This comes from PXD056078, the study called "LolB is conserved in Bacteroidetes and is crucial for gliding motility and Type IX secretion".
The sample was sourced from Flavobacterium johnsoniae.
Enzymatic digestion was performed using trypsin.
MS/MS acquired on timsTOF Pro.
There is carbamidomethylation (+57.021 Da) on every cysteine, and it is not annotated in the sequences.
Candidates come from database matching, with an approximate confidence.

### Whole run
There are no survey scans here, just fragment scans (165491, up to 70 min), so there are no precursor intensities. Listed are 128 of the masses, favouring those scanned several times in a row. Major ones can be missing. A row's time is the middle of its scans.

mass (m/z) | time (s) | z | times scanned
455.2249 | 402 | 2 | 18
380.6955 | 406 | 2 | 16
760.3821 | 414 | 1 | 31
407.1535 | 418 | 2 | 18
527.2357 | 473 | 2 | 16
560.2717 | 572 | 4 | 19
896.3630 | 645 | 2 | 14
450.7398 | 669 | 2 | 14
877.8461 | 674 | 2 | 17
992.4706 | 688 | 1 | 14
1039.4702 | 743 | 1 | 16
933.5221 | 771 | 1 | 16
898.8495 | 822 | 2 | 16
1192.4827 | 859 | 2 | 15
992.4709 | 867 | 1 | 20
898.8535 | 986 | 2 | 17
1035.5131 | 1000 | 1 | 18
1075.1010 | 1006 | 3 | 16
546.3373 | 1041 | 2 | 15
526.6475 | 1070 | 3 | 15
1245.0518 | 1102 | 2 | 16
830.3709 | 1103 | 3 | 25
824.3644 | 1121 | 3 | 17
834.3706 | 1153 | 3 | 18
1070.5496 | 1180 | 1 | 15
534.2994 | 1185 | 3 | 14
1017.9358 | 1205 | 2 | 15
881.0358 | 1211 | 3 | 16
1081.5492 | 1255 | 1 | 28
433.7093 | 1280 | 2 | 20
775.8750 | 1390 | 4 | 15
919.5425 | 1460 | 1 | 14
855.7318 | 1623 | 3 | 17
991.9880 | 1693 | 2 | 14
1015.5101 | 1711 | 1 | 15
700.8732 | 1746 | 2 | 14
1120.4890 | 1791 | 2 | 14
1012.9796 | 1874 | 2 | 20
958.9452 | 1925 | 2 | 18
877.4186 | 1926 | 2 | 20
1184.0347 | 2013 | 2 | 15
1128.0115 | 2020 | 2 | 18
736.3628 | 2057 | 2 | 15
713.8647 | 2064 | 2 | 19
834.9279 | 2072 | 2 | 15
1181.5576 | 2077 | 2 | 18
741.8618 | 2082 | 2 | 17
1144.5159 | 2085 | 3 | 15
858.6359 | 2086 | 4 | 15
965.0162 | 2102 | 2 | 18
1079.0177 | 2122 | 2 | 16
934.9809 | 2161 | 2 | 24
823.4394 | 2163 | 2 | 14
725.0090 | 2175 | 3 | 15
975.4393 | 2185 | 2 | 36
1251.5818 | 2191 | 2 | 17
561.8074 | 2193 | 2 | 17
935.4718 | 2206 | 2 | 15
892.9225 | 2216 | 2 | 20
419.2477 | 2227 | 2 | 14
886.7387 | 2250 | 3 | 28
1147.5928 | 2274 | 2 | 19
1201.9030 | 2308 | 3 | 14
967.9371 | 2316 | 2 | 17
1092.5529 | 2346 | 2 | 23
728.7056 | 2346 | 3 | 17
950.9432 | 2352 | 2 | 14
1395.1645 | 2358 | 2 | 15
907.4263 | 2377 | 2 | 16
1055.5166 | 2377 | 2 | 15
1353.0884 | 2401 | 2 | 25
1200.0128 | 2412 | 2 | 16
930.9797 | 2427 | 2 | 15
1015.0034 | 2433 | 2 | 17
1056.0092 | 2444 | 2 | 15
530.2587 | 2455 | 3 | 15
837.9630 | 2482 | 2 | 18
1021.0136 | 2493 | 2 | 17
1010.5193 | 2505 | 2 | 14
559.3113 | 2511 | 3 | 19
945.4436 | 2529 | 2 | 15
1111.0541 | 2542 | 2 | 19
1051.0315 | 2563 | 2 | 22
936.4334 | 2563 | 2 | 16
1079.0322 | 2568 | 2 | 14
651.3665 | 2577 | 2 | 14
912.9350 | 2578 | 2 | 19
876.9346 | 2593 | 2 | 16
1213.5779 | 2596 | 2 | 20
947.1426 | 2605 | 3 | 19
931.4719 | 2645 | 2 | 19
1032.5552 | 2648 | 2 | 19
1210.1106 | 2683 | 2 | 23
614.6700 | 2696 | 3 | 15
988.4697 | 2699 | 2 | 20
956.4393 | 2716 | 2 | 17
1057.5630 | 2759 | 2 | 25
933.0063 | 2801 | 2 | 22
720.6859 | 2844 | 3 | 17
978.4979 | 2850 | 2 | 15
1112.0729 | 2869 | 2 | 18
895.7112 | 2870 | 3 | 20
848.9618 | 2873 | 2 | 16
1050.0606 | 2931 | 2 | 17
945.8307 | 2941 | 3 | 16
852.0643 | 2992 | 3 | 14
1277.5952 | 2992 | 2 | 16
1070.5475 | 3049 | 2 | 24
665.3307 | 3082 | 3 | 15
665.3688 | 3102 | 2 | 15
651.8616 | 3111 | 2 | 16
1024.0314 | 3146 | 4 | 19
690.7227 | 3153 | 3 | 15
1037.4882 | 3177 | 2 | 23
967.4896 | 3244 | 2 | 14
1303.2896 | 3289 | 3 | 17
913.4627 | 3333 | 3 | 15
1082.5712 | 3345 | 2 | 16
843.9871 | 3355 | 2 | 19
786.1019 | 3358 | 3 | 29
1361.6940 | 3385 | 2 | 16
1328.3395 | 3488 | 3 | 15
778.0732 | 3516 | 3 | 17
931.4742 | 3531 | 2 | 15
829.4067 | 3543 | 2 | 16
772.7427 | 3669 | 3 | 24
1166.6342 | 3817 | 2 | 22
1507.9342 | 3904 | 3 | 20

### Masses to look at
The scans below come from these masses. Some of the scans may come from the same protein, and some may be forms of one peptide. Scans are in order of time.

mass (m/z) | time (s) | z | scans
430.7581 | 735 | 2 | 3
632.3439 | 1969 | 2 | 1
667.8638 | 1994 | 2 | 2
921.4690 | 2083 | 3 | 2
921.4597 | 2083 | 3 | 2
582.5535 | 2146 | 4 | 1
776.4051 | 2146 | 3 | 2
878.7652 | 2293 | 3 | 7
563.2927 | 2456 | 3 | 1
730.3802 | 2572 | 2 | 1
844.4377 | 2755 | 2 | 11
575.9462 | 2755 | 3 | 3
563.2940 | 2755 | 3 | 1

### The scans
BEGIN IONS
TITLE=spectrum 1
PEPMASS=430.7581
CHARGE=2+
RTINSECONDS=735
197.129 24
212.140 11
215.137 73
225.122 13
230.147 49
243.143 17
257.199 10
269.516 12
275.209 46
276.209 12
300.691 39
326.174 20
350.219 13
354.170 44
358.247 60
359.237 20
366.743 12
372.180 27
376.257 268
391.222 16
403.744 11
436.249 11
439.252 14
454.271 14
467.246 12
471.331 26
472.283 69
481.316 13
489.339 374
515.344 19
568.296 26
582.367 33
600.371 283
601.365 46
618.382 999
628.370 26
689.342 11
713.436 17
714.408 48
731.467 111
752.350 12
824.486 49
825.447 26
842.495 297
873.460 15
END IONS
Call: EIEITKK
Estimated confidence: 0.99
From: Protease-4 (SAMN05444388_101194, A0A1M5G010)
What each peak is: 618.38 [y5], 489.34 [y4], 600.37 [y5-H2O], 376.26 [y3], 731.47 [y6], 215.14 [a2], 358.25 [y3-H2O], 714.41 [b6], 275.21 [y2], 601.37 [y5-NH3], 354.17 [b3-H2O], 300.69 [y5-H2O++], 372.18 [b3], 568.30 [b5-H2O], 471.33 [y4-H2O], 225.12 [b2-H2O], 467.25 [b4-H2O], 257.20 [y2-H2O]

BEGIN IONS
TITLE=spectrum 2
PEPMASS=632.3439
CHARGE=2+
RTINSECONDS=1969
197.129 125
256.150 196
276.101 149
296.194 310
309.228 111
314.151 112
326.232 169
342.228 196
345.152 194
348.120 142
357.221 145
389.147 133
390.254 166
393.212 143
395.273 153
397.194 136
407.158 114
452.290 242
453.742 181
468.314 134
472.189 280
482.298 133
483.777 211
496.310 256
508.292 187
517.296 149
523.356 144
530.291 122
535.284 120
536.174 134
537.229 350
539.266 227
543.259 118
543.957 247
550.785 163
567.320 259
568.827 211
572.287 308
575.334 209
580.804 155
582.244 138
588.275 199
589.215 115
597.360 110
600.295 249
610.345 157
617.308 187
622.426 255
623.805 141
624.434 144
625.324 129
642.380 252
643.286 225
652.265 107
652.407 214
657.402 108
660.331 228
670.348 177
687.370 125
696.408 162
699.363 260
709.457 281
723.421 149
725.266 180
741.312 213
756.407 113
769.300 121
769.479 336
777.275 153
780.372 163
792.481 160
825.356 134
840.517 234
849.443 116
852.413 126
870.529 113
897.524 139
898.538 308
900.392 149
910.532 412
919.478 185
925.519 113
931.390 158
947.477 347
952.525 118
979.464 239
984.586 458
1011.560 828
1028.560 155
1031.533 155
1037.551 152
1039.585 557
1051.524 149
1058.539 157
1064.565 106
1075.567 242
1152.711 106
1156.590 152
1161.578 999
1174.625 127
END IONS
Call: VKPVVVSMGNYA
Estimated confidence: 0.90
From: Protease-4 (SAMN05444388_101194, A0A1M5G010)
What each peak is: 1011.56 [b10], 709.46 [b7], 622.43 [b6], 741.31 [y7], 523.36 [b5], 897.52 [b9], 1174.63 [b11], 407.16 [y4-NH3]

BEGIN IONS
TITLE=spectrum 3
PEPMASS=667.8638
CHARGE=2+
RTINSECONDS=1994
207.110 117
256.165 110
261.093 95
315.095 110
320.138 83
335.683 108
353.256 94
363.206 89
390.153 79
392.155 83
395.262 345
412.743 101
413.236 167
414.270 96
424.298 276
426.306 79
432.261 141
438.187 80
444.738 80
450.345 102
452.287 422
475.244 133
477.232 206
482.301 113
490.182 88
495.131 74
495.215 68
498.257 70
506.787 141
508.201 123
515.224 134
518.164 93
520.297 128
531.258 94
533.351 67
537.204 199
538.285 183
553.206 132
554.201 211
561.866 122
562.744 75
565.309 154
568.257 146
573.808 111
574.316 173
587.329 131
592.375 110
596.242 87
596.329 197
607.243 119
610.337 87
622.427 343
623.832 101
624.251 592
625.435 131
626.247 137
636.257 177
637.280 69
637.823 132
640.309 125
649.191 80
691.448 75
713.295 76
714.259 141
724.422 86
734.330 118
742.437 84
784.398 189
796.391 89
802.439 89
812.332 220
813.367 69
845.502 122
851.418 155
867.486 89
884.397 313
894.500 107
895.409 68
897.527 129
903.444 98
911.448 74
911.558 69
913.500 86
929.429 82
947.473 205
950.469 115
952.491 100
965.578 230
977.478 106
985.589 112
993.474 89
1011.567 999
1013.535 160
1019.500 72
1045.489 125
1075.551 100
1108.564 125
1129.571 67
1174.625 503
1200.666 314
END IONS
Compared with scan 2, the neutral mass is about 71.04 Da heavier. Shared peaks include that scan's b6, b9, b10 and b11.
Call: VKPVVVSMGNYAA
Estimated confidence: 0.99
From: Protease-4 (SAMN05444388_101194, A0A1M5G010)
What each peak is: 1011.57 [b10], 1174.63 [b11], 622.43 [b6], 424.30 [b4], 897.53 [b9], 993.47 [y10-NH3], 713.30 [y7], 691.45 [b7-H2O], 495.22 [y5]

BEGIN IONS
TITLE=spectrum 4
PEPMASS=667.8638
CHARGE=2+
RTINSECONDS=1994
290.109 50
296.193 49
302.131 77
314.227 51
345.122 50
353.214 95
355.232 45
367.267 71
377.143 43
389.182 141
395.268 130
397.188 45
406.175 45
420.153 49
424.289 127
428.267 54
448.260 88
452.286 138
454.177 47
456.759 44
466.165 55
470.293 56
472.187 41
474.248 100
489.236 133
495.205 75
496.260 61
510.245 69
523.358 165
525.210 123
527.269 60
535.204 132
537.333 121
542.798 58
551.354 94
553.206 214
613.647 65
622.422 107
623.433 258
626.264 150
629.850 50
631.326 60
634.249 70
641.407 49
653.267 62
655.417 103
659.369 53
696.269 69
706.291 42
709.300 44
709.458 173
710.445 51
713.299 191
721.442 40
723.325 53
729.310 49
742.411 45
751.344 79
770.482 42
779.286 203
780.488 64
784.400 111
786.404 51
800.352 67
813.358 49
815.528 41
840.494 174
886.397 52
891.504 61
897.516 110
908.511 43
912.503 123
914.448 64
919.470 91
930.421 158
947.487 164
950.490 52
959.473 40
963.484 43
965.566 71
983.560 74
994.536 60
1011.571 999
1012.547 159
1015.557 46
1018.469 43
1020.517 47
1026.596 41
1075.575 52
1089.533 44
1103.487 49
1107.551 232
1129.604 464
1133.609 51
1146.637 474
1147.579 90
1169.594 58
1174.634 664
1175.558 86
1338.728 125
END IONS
Same precursor as scan 3 and at about the same time. The peaks in common include scan 3's b4, b6, b9, b10, b11 and y7.
Call: VKPVVVSMGNYAA
Estimated confidence: 0.99
From: Protease-4 (SAMN05444388_101194, A0A1M5G010)
What each peak is: 1011.57 [b10], 1174.63 [b11], 1146.64 [a11], 1107.55 [y11], 713.30 [y7], 840.49 [b8], 709.46 [b7], 523.36 [b5], 626.26 [y6], 424.29 [b4], 897.52 [b9], 622.42 [b6], 983.56 [a10], 696.27 [y7-NH3], 994.54 [b10-NH3], 296.19 [int. PVV], 355.23 [b7++], 1089.53 [y11-H2O]

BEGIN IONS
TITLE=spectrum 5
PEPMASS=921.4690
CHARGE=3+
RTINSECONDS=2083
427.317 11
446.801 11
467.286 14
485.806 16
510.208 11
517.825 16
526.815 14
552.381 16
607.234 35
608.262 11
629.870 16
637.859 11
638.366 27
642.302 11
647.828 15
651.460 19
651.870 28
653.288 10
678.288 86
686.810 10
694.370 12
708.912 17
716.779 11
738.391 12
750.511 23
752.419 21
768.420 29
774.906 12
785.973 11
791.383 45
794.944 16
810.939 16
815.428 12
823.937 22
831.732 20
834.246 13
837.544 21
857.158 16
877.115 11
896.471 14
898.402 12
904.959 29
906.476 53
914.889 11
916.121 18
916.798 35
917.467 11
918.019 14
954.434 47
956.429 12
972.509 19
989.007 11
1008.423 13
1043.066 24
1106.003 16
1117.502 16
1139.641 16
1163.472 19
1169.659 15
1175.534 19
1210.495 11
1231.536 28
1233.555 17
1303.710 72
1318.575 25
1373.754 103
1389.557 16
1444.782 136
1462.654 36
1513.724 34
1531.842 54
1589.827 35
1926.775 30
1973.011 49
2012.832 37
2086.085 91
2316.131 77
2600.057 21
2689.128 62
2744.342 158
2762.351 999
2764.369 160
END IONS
Call: KVKPVVVSMGNYAASGGYYIACNADK
Estimated confidence: 0.90
From: Protease-4 (SAMN05444388_101194, A0A1M5G010)
What each peak is: 2762.35 [p], 1444.78 [b14], 1373.75 [b13], 678.29 [y6], 2316.13 [b22], 1531.84 [b15], 954.43 [y8], 791.38 [y7], 2012.83 [y19], 904.96 [b18++], 651.87 [b12++], 1231.54 [y11], 1318.58 [y12], 1043.07 [b20++], 750.51 [b7], 837.54 [b8], 651.46 [b6], 552.38 [b5], 1139.64 [b11], 1106.00 [y21++], 1117.50 [y9], 794.94 [b16++], 896.47 [b18-NH3++]

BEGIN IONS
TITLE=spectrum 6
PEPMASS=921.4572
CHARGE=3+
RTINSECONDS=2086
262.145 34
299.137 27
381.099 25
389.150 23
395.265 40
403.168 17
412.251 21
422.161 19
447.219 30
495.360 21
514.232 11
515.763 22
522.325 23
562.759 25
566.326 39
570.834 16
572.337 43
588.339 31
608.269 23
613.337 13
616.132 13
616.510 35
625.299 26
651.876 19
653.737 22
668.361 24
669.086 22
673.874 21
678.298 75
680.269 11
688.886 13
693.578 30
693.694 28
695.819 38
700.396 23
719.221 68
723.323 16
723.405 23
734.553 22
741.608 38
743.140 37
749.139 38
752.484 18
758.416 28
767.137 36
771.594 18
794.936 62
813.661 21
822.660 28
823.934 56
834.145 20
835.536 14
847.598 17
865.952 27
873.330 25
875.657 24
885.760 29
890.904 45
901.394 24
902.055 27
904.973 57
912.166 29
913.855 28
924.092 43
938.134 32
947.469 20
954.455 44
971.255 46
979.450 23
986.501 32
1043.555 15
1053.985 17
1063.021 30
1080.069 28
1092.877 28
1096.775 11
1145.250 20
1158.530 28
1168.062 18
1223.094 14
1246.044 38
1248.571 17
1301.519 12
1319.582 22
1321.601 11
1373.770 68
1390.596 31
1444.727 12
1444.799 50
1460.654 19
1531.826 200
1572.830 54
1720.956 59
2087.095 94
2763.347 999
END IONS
Same precursor as scan 5 and at about the same time. Recurring here: that scan's b12++, b13, b14, b15, b16++, b18++ and y6.
Call: KVKPVVVSMGNYAASGGYYIACNADK
Estimated confidence: 0.90
From: Protease-4 (SAMN05444388_101194, A0A1M5G010)
What each peak is: 1531.83 [b15], 678.30 [y6], 1373.77 [b13], 794.94 [b16++], 904.97 [b18++], 1444.80 [b14], 262.15 [y2], 986.50 [b19++], 447.22 [y4], 651.88 [b12++], 1460.65 [y14]

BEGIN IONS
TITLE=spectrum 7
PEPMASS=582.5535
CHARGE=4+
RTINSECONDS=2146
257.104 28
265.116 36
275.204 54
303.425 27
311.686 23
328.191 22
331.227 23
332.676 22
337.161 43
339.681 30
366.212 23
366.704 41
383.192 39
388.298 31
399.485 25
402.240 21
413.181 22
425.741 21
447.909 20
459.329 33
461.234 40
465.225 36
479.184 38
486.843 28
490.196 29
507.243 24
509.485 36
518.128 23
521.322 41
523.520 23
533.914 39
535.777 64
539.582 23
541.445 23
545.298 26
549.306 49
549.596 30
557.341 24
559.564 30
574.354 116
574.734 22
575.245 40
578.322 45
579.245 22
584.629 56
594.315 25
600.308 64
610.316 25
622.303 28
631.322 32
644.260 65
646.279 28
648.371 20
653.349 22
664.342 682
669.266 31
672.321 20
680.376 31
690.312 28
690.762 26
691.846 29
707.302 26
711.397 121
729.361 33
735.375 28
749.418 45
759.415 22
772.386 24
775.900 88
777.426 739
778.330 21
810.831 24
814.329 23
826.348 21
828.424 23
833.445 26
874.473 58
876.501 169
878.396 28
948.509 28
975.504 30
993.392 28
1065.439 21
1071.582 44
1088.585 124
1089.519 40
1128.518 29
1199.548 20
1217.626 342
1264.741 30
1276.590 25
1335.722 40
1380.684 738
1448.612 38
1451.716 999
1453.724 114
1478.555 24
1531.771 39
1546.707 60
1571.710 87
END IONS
Call: AQHLVDIVAYEDVYHN[Deamidated]AIKK
Estimated confidence: 0.99
From: Protease-4 (SAMN05444388_101194, A0A1M5G010)
What each peak is: 1451.72 [y12], 777.43 [b7], 1380.68 [y11], 664.34 [b6], 1217.63 [y10], 876.50 [b8], 1088.59 [y9], 574.35 [y5], 1453.72 [b13], 775.90 [y13++], 600.31 [y10-H2O++], 535.78 [y9-H2O++], 874.47 [y7], 275.20 [y2], 549.31 [b5], 337.16 [b3], 521.32 [a5], 459.33 [y4], 388.30 [y3], 759.42 [b7-H2O], 332.68 [b6++]

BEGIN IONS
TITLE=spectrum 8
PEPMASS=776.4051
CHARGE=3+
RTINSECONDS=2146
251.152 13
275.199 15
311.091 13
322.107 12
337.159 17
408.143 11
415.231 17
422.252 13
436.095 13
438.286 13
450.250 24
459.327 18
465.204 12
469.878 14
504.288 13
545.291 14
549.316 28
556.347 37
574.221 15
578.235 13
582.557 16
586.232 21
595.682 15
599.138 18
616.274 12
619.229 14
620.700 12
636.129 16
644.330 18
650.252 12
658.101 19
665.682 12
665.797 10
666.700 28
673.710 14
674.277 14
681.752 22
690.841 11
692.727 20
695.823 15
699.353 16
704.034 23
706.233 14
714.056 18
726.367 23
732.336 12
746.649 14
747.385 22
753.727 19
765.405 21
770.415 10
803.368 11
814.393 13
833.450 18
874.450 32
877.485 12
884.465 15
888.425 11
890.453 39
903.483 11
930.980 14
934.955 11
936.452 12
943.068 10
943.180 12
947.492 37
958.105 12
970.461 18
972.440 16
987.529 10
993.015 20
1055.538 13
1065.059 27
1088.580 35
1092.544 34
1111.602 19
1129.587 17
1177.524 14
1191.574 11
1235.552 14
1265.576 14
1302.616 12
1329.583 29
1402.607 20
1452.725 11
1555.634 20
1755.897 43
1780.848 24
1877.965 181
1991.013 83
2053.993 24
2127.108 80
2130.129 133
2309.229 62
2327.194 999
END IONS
Call: AQHLVDIVAYEDVYHN[Deamidated]AIKK
Estimated confidence: 0.35
From: Protease-4 (SAMN05444388_101194, A0A1M5G010), if the peptide is right
What each peak is: 2327.19 [p], 1877.97 [y16], 1991.01 [y17], 1088.58 [y9], 549.32 [b5], 450.25 [b4], 726.37 [y12++], 459.33 [y4], 970.46 [b17++], 337.16 [b3], 930.98 [y16-NH3++], 1055.54 [y18-H2O++], 422.25 [a4], 690.84 [y11++], 934.96 [b16++], 770.42 [p-H2O+++], 987.53 [y17-NH3++]

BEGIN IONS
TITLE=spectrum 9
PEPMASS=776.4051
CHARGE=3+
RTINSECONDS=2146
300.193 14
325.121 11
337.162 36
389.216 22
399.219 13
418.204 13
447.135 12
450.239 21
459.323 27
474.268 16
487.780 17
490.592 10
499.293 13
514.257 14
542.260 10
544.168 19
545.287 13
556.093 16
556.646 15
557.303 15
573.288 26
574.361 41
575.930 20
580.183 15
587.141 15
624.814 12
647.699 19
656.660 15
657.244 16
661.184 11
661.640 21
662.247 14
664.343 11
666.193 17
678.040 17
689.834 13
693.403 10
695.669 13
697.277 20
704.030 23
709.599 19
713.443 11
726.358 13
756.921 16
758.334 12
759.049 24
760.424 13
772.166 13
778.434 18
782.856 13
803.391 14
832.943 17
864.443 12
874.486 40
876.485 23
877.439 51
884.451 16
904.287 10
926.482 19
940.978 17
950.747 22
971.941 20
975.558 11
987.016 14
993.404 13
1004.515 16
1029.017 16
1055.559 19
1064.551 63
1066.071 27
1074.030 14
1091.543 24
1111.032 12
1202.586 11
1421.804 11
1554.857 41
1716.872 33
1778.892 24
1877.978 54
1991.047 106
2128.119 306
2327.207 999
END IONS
Same neutral mass as scan 7, at another charge and at about the same time. Recurring here: scan 7's b3, b6, b8, y4, y5 and y7.
Call: AQHLVDIVAYEDVYHN[Deamidated]AIKK
Estimated confidence: 0.95
From: Protease-4 (SAMN05444388_101194, A0A1M5G010)
What each peak is: 2327.21 [p], 2128.12 [y18], 1991.05 [y17], 1064.55 [y18++], 1877.98 [y16], 877.44 [b15++], 574.36 [y5], 874.49 [y7], 337.16 [b3], 459.32 [y4], 1778.89 [y15], 876.49 [b8], 389.22 [b7++], 450.24 [b4], 1055.56 [y18-H2O++], 474.27 [b9++], 987.02 [y17-H2O++], 726.36 [y12++], 664.34 [b6]

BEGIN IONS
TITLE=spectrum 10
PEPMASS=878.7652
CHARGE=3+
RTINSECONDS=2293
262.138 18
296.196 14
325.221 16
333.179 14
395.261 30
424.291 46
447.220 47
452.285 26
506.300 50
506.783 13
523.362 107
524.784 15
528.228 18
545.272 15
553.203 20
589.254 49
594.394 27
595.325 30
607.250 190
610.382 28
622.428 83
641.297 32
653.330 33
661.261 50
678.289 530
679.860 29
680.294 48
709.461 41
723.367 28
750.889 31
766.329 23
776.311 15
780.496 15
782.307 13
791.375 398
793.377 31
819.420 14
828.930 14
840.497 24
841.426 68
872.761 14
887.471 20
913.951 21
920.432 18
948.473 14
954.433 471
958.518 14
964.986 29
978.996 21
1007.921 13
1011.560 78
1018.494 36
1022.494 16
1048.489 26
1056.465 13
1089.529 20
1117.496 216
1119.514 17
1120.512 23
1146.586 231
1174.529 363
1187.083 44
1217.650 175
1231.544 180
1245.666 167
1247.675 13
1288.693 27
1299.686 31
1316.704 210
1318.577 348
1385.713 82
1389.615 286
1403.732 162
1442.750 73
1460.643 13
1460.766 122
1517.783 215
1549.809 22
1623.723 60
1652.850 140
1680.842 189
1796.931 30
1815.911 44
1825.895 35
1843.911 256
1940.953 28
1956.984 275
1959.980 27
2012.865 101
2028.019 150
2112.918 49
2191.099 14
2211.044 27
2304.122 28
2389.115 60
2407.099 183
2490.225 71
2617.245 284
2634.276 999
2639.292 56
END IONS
Relative to scan 6, this peptide measures about 128.08 Da lighter. Shared peaks include scan 6's y2, y4, y6 and y14. Moved by the same mass: that scan's b14 to 1316.70 (b13 here), b15 to 1403.73 (b14 here).
Call: VKPVVVSMGNYAASGGYYIACNADK
Estimated confidence: 0.99
From: Protease-4 (SAMN05444388_101194, A0A1M5G010)
What each peak is: 2634.28 [p], 678.29 [y6], 954.43 [y8], 791.38 [y7], 1174.53 [y10], 1318.58 [y12], 1389.62 [y13], 1956.98 [b19], 1843.91 [b18], 1117.50 [y9], 1517.78 [b16], 1316.70 [b13], 607.25 [y5], 1680.84 [b17], 2407.10 [y23], 1231.54 [y11], 1245.67 [b12], 1403.73 [b14], 2028.02 [b20], 1652.85 [a17], 1460.77 [b15], 523.36 [b5], 2012.87 [y19], 622.43 [b6], 1385.71 [b14-H2O], 1011.56 [b10], 1442.75 [b15-H2O], 2389.12 [y23-H2O], 1623.72 [y15], 661.26 [y6-NH3], 447.22 [y4], 424.29 [b4], 1187.08 [b23++], 1815.91 [a18], 709.46 [b7], 1825.90 [b18-H2O], 1299.69 [b13-NH3], 750.89 [b16-NH3++], 840.50 [b8], 913.95 [b18-NH3++], 979.00 [b19++], 262.14 [y2], 325.22 [b3], 333.18 [y3], 872.76 [p-H2O+++], 296.20 [int. PVV], 1460.64 [y14], 1056.47 [y20++]

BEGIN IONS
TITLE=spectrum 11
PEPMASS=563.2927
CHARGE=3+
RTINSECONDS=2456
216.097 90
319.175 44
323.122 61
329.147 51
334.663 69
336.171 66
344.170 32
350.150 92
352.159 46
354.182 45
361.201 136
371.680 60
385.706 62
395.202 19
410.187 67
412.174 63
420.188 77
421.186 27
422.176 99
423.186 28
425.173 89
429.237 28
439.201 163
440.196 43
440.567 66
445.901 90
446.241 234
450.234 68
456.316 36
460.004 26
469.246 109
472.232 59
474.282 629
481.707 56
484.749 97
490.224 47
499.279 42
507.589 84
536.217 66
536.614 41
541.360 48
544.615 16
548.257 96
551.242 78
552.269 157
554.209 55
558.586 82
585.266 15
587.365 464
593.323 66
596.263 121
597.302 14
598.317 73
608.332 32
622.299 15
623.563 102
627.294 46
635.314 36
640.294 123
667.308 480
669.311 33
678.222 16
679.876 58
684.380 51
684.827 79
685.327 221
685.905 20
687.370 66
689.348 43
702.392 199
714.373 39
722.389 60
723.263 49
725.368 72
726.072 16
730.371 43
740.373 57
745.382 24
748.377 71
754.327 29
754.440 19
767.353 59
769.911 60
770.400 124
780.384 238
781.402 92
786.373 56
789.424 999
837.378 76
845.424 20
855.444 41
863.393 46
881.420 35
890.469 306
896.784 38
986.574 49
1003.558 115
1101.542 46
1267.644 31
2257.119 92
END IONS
Call: IDSPGGSALTSDLIWR
Estimated confidence: 0.99
From: Protease-4 (SAMN05444388_101194, A0A1M5G010)
What each peak is: 789.42 [y6], 474.28 [y3], 667.31 [b8-H2O], 587.37 [y4], 890.47 [y7], 780.38 [b9-H2O], 702.39 [y5], 361.20 [y2], 596.26 [b7-H2O], 1003.56 [y8], 216.10 [int. GSA], 684.38 [y5-H2O], 730.37 [y14++], 881.42 [b10-H2O], 344.17 [y2-NH3], 429.24 [int. SDLI]

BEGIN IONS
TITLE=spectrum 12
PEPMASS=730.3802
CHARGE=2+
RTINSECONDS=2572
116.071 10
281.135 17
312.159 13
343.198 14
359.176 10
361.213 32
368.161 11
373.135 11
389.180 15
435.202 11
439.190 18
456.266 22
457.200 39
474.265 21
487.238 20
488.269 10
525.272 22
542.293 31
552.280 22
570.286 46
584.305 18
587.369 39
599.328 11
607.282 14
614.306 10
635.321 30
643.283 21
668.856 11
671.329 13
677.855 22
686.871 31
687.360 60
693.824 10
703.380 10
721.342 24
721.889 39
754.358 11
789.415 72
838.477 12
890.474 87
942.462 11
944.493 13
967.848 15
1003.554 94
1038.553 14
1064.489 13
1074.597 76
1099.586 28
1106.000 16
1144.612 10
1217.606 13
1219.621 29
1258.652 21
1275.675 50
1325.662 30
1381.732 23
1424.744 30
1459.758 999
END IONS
Compared with scan 11, the neutral mass is about 228.11 Da lighter. Shared peaks include that scan's y4, y6, y7 and y8.
Call: SPGGSALTSDLIWR
Estimated confidence: 0.99
From: Protease-4 (SAMN05444388_101194, A0A1M5G010)
What each peak is: 1459.76 [p], 1003.55 [y8], 890.47 [y7], 1074.60 [y9], 789.42 [y6], 1275.68 [y12], 570.29 [b7], 457.20 [b6], 587.37 [y4], 686.87 [y13++], 542.29 [a7], 677.86 [y13-H2O++], 552.28 [b7-H2O], 1258.65 [y12-NH3], 439.19 [b6-H2O], 671.33 [b8], 368.16 [b5-H2O], 1144.61 [y10-NH3]

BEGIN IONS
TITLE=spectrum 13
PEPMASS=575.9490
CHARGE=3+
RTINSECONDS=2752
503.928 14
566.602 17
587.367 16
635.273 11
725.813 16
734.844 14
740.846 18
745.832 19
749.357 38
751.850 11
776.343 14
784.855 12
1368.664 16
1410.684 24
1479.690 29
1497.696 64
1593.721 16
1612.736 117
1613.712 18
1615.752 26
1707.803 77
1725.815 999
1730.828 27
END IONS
Call: IDSPGGSALTSDLIWR with a potassium ion in place of a proton (+37.956 Da) (unlocalised)
Estimated confidence: 0.40
From: Protease-4 (SAMN05444388_101194, A0A1M5G010), if the peptide is right
What each peak is: 1725.82 [p], 1612.74 [y15], 1497.70 [y14], 749.36 [y14++], 1479.69 [y14-H2O], 1410.68 [y13], 740.85 [y14-NH3++], 587.37 [y4]

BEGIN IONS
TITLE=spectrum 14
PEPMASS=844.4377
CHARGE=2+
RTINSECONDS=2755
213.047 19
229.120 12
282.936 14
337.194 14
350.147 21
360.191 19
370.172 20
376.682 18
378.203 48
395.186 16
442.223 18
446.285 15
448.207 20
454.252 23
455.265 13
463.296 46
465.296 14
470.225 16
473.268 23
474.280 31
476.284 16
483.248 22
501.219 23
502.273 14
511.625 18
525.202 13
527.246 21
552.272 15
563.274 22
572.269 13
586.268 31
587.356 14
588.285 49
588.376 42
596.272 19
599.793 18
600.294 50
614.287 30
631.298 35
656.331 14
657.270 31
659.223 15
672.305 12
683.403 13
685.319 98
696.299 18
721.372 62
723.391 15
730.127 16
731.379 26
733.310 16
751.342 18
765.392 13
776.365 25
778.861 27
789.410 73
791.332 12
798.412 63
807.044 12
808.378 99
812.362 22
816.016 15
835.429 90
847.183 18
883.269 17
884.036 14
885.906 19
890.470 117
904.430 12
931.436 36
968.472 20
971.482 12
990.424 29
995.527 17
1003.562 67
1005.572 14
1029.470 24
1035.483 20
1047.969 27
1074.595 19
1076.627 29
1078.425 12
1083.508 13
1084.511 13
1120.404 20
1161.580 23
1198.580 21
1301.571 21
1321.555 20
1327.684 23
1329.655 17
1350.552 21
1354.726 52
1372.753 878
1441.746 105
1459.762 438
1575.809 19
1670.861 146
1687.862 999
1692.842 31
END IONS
The same neutral mass as scan 11, at another charge, but 5 min later. Shared peaks include scan 11's y3, y4, y6, y7 and y8.
Call: IDSPGGSALTSDLIWR
Estimated confidence: 0.98
From: Protease-4 (SAMN05444388_101194, A0A1M5G010)
What each peak is: 1687.86 [p], 1459.76 [y14], 890.47 [y7], 1441.75 [y14-H2O], 685.32 [b8], 835.43 [p-H2O++], 789.41 [y6], 1003.56 [y8], 798.41 [b9], 721.37 [y14-H2O++], 1354.73 [y13-H2O], 474.28 [y3], 614.29 [b7], 1327.68 [b14], 527.25 [b6], 968.47 [b11-H2O], 370.17 [int. PGGSA], 596.27 [b7-H2O], 1074.60 [y9], 395.19 [b4-H2O], 470.23 [b5], 587.36 [y4], 502.27 [y8++], 1084.51 [b12-H2O isotope], 1083.51 [b12-H2O], 229.12 [b2]

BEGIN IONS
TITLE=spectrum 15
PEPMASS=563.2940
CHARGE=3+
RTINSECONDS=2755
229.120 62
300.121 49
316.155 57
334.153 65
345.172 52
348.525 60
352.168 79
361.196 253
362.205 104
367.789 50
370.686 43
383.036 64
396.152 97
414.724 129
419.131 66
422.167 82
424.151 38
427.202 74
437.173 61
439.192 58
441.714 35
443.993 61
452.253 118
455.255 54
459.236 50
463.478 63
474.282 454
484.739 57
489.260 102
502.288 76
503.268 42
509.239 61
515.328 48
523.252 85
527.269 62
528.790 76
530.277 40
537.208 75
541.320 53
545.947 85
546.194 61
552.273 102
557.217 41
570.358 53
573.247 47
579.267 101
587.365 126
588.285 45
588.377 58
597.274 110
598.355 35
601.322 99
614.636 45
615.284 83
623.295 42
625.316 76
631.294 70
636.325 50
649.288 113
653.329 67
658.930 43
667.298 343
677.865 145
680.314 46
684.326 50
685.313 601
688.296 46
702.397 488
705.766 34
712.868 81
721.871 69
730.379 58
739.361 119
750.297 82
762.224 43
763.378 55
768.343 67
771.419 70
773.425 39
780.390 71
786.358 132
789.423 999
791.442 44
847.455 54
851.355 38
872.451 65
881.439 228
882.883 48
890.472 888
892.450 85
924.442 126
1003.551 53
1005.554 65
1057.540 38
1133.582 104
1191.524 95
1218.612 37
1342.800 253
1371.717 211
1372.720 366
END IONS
Same neutral mass as scan 14, at another charge and at about the same time. Shared peaks include scan 14's b2, b8, y3, y4, y6, y7 and y8.
Call: IDSPGGSALTSDLIWR
Estimated confidence: 0.99
From: Protease-4 (SAMN05444388_101194, A0A1M5G010)
What each peak is: 789.42 [y6], 890.47 [y7], 685.31 [b8], 702.40 [y5], 474.28 [y3], 1372.72 [y13], 667.30 [b8-H2O], 361.20 [y2], 881.44 [b10-H2O], 677.87 [y13-H2O++], 587.37 [y4], 502.29 [y8++], 528.79 [y9-H2O++], 780.39 [b9-H2O], 771.42 [y6-H2O], 721.87 [y14-NH3++], 872.45 [y7-H2O], 229.12 [b2], 509.24 [b6-H2O], 730.38 [y14++], 1003.55 [y8], 300.12 [int. DSP]

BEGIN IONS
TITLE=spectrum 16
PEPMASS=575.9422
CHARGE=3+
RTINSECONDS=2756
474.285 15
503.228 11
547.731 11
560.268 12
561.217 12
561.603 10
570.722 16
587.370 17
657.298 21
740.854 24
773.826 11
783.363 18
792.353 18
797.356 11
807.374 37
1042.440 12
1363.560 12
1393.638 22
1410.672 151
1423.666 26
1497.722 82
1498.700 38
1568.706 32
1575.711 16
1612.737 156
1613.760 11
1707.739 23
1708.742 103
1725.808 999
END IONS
Call: IDSPGGSALTSDLIWR with a calcium ion in place of two protons (+37.947 Da) (unlocalised)
Estimated confidence: 0.40
From: Protease-4 (SAMN05444388_101194, A0A1M5G010), if the peptide is right
What each peak is: 1612.74 [y15], 1410.67 [y13], 1497.72 [y14], 1393.64 [y13-NH3], 587.37 [y4], 474.29 [y3]

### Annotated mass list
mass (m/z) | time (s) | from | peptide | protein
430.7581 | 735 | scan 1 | EIEITKK | Protease-4 (A0A1M5G010)
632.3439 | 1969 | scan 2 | VKPVVVSMGNYA | Protease-4 (A0A1M5G010)
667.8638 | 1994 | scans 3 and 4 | VKPVVVSMGNYAA | Protease-4 (A0A1M5G010)
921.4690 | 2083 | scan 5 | KVKPVVVSMGNYAASGGYYIACNADK | Protease-4 (A0A1M5G010)
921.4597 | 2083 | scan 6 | KVKPVVVSMGNYAASGGYYIACNADK | Protease-4 (A0A1M5G010)
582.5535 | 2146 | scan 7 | AQHLVDIVAYEDVYHN[Deamidated]AIKK | Protease-4 (A0A1M5G010)
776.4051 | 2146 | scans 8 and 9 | AQHLVDIVAYEDVYHN[Deamidated]AIKK | Protease-4 (A0A1M5G010)
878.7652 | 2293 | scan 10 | VKPVVVSMGNYAASGGYYIACNADK | Protease-4 (A0A1M5G010)
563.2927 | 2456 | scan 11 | IDSPGGSALTSDLIWR | Protease-4 (A0A1M5G010)
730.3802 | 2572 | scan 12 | SPGGSALTSDLIWR | Protease-4 (A0A1M5G010)
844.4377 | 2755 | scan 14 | IDSPGGSALTSDLIWR | Protease-4 (A0A1M5G010)
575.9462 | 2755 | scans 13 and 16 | IDSPGGSALTSDLIWR plus a potassium ion in place of a proton (+37.956 Da), site not determined (only a guess) | Protease-4 (A0A1M5G010), if the peptide is right
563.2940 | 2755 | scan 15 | IDSPGGSALTSDLIWR | Protease-4 (A0A1M5G010)

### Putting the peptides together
- Scans 1, 2, 3, 4, 5, 6, 7, 9, 10, 11, 12, 14 and 15: 8 peptides of Protease-4 (SAMN05444388_101194, A0A1M5G010). These scans cover residues 250-269 and 348-395 of its 585 residues. Scans 8, 13 and 16 may belong here too.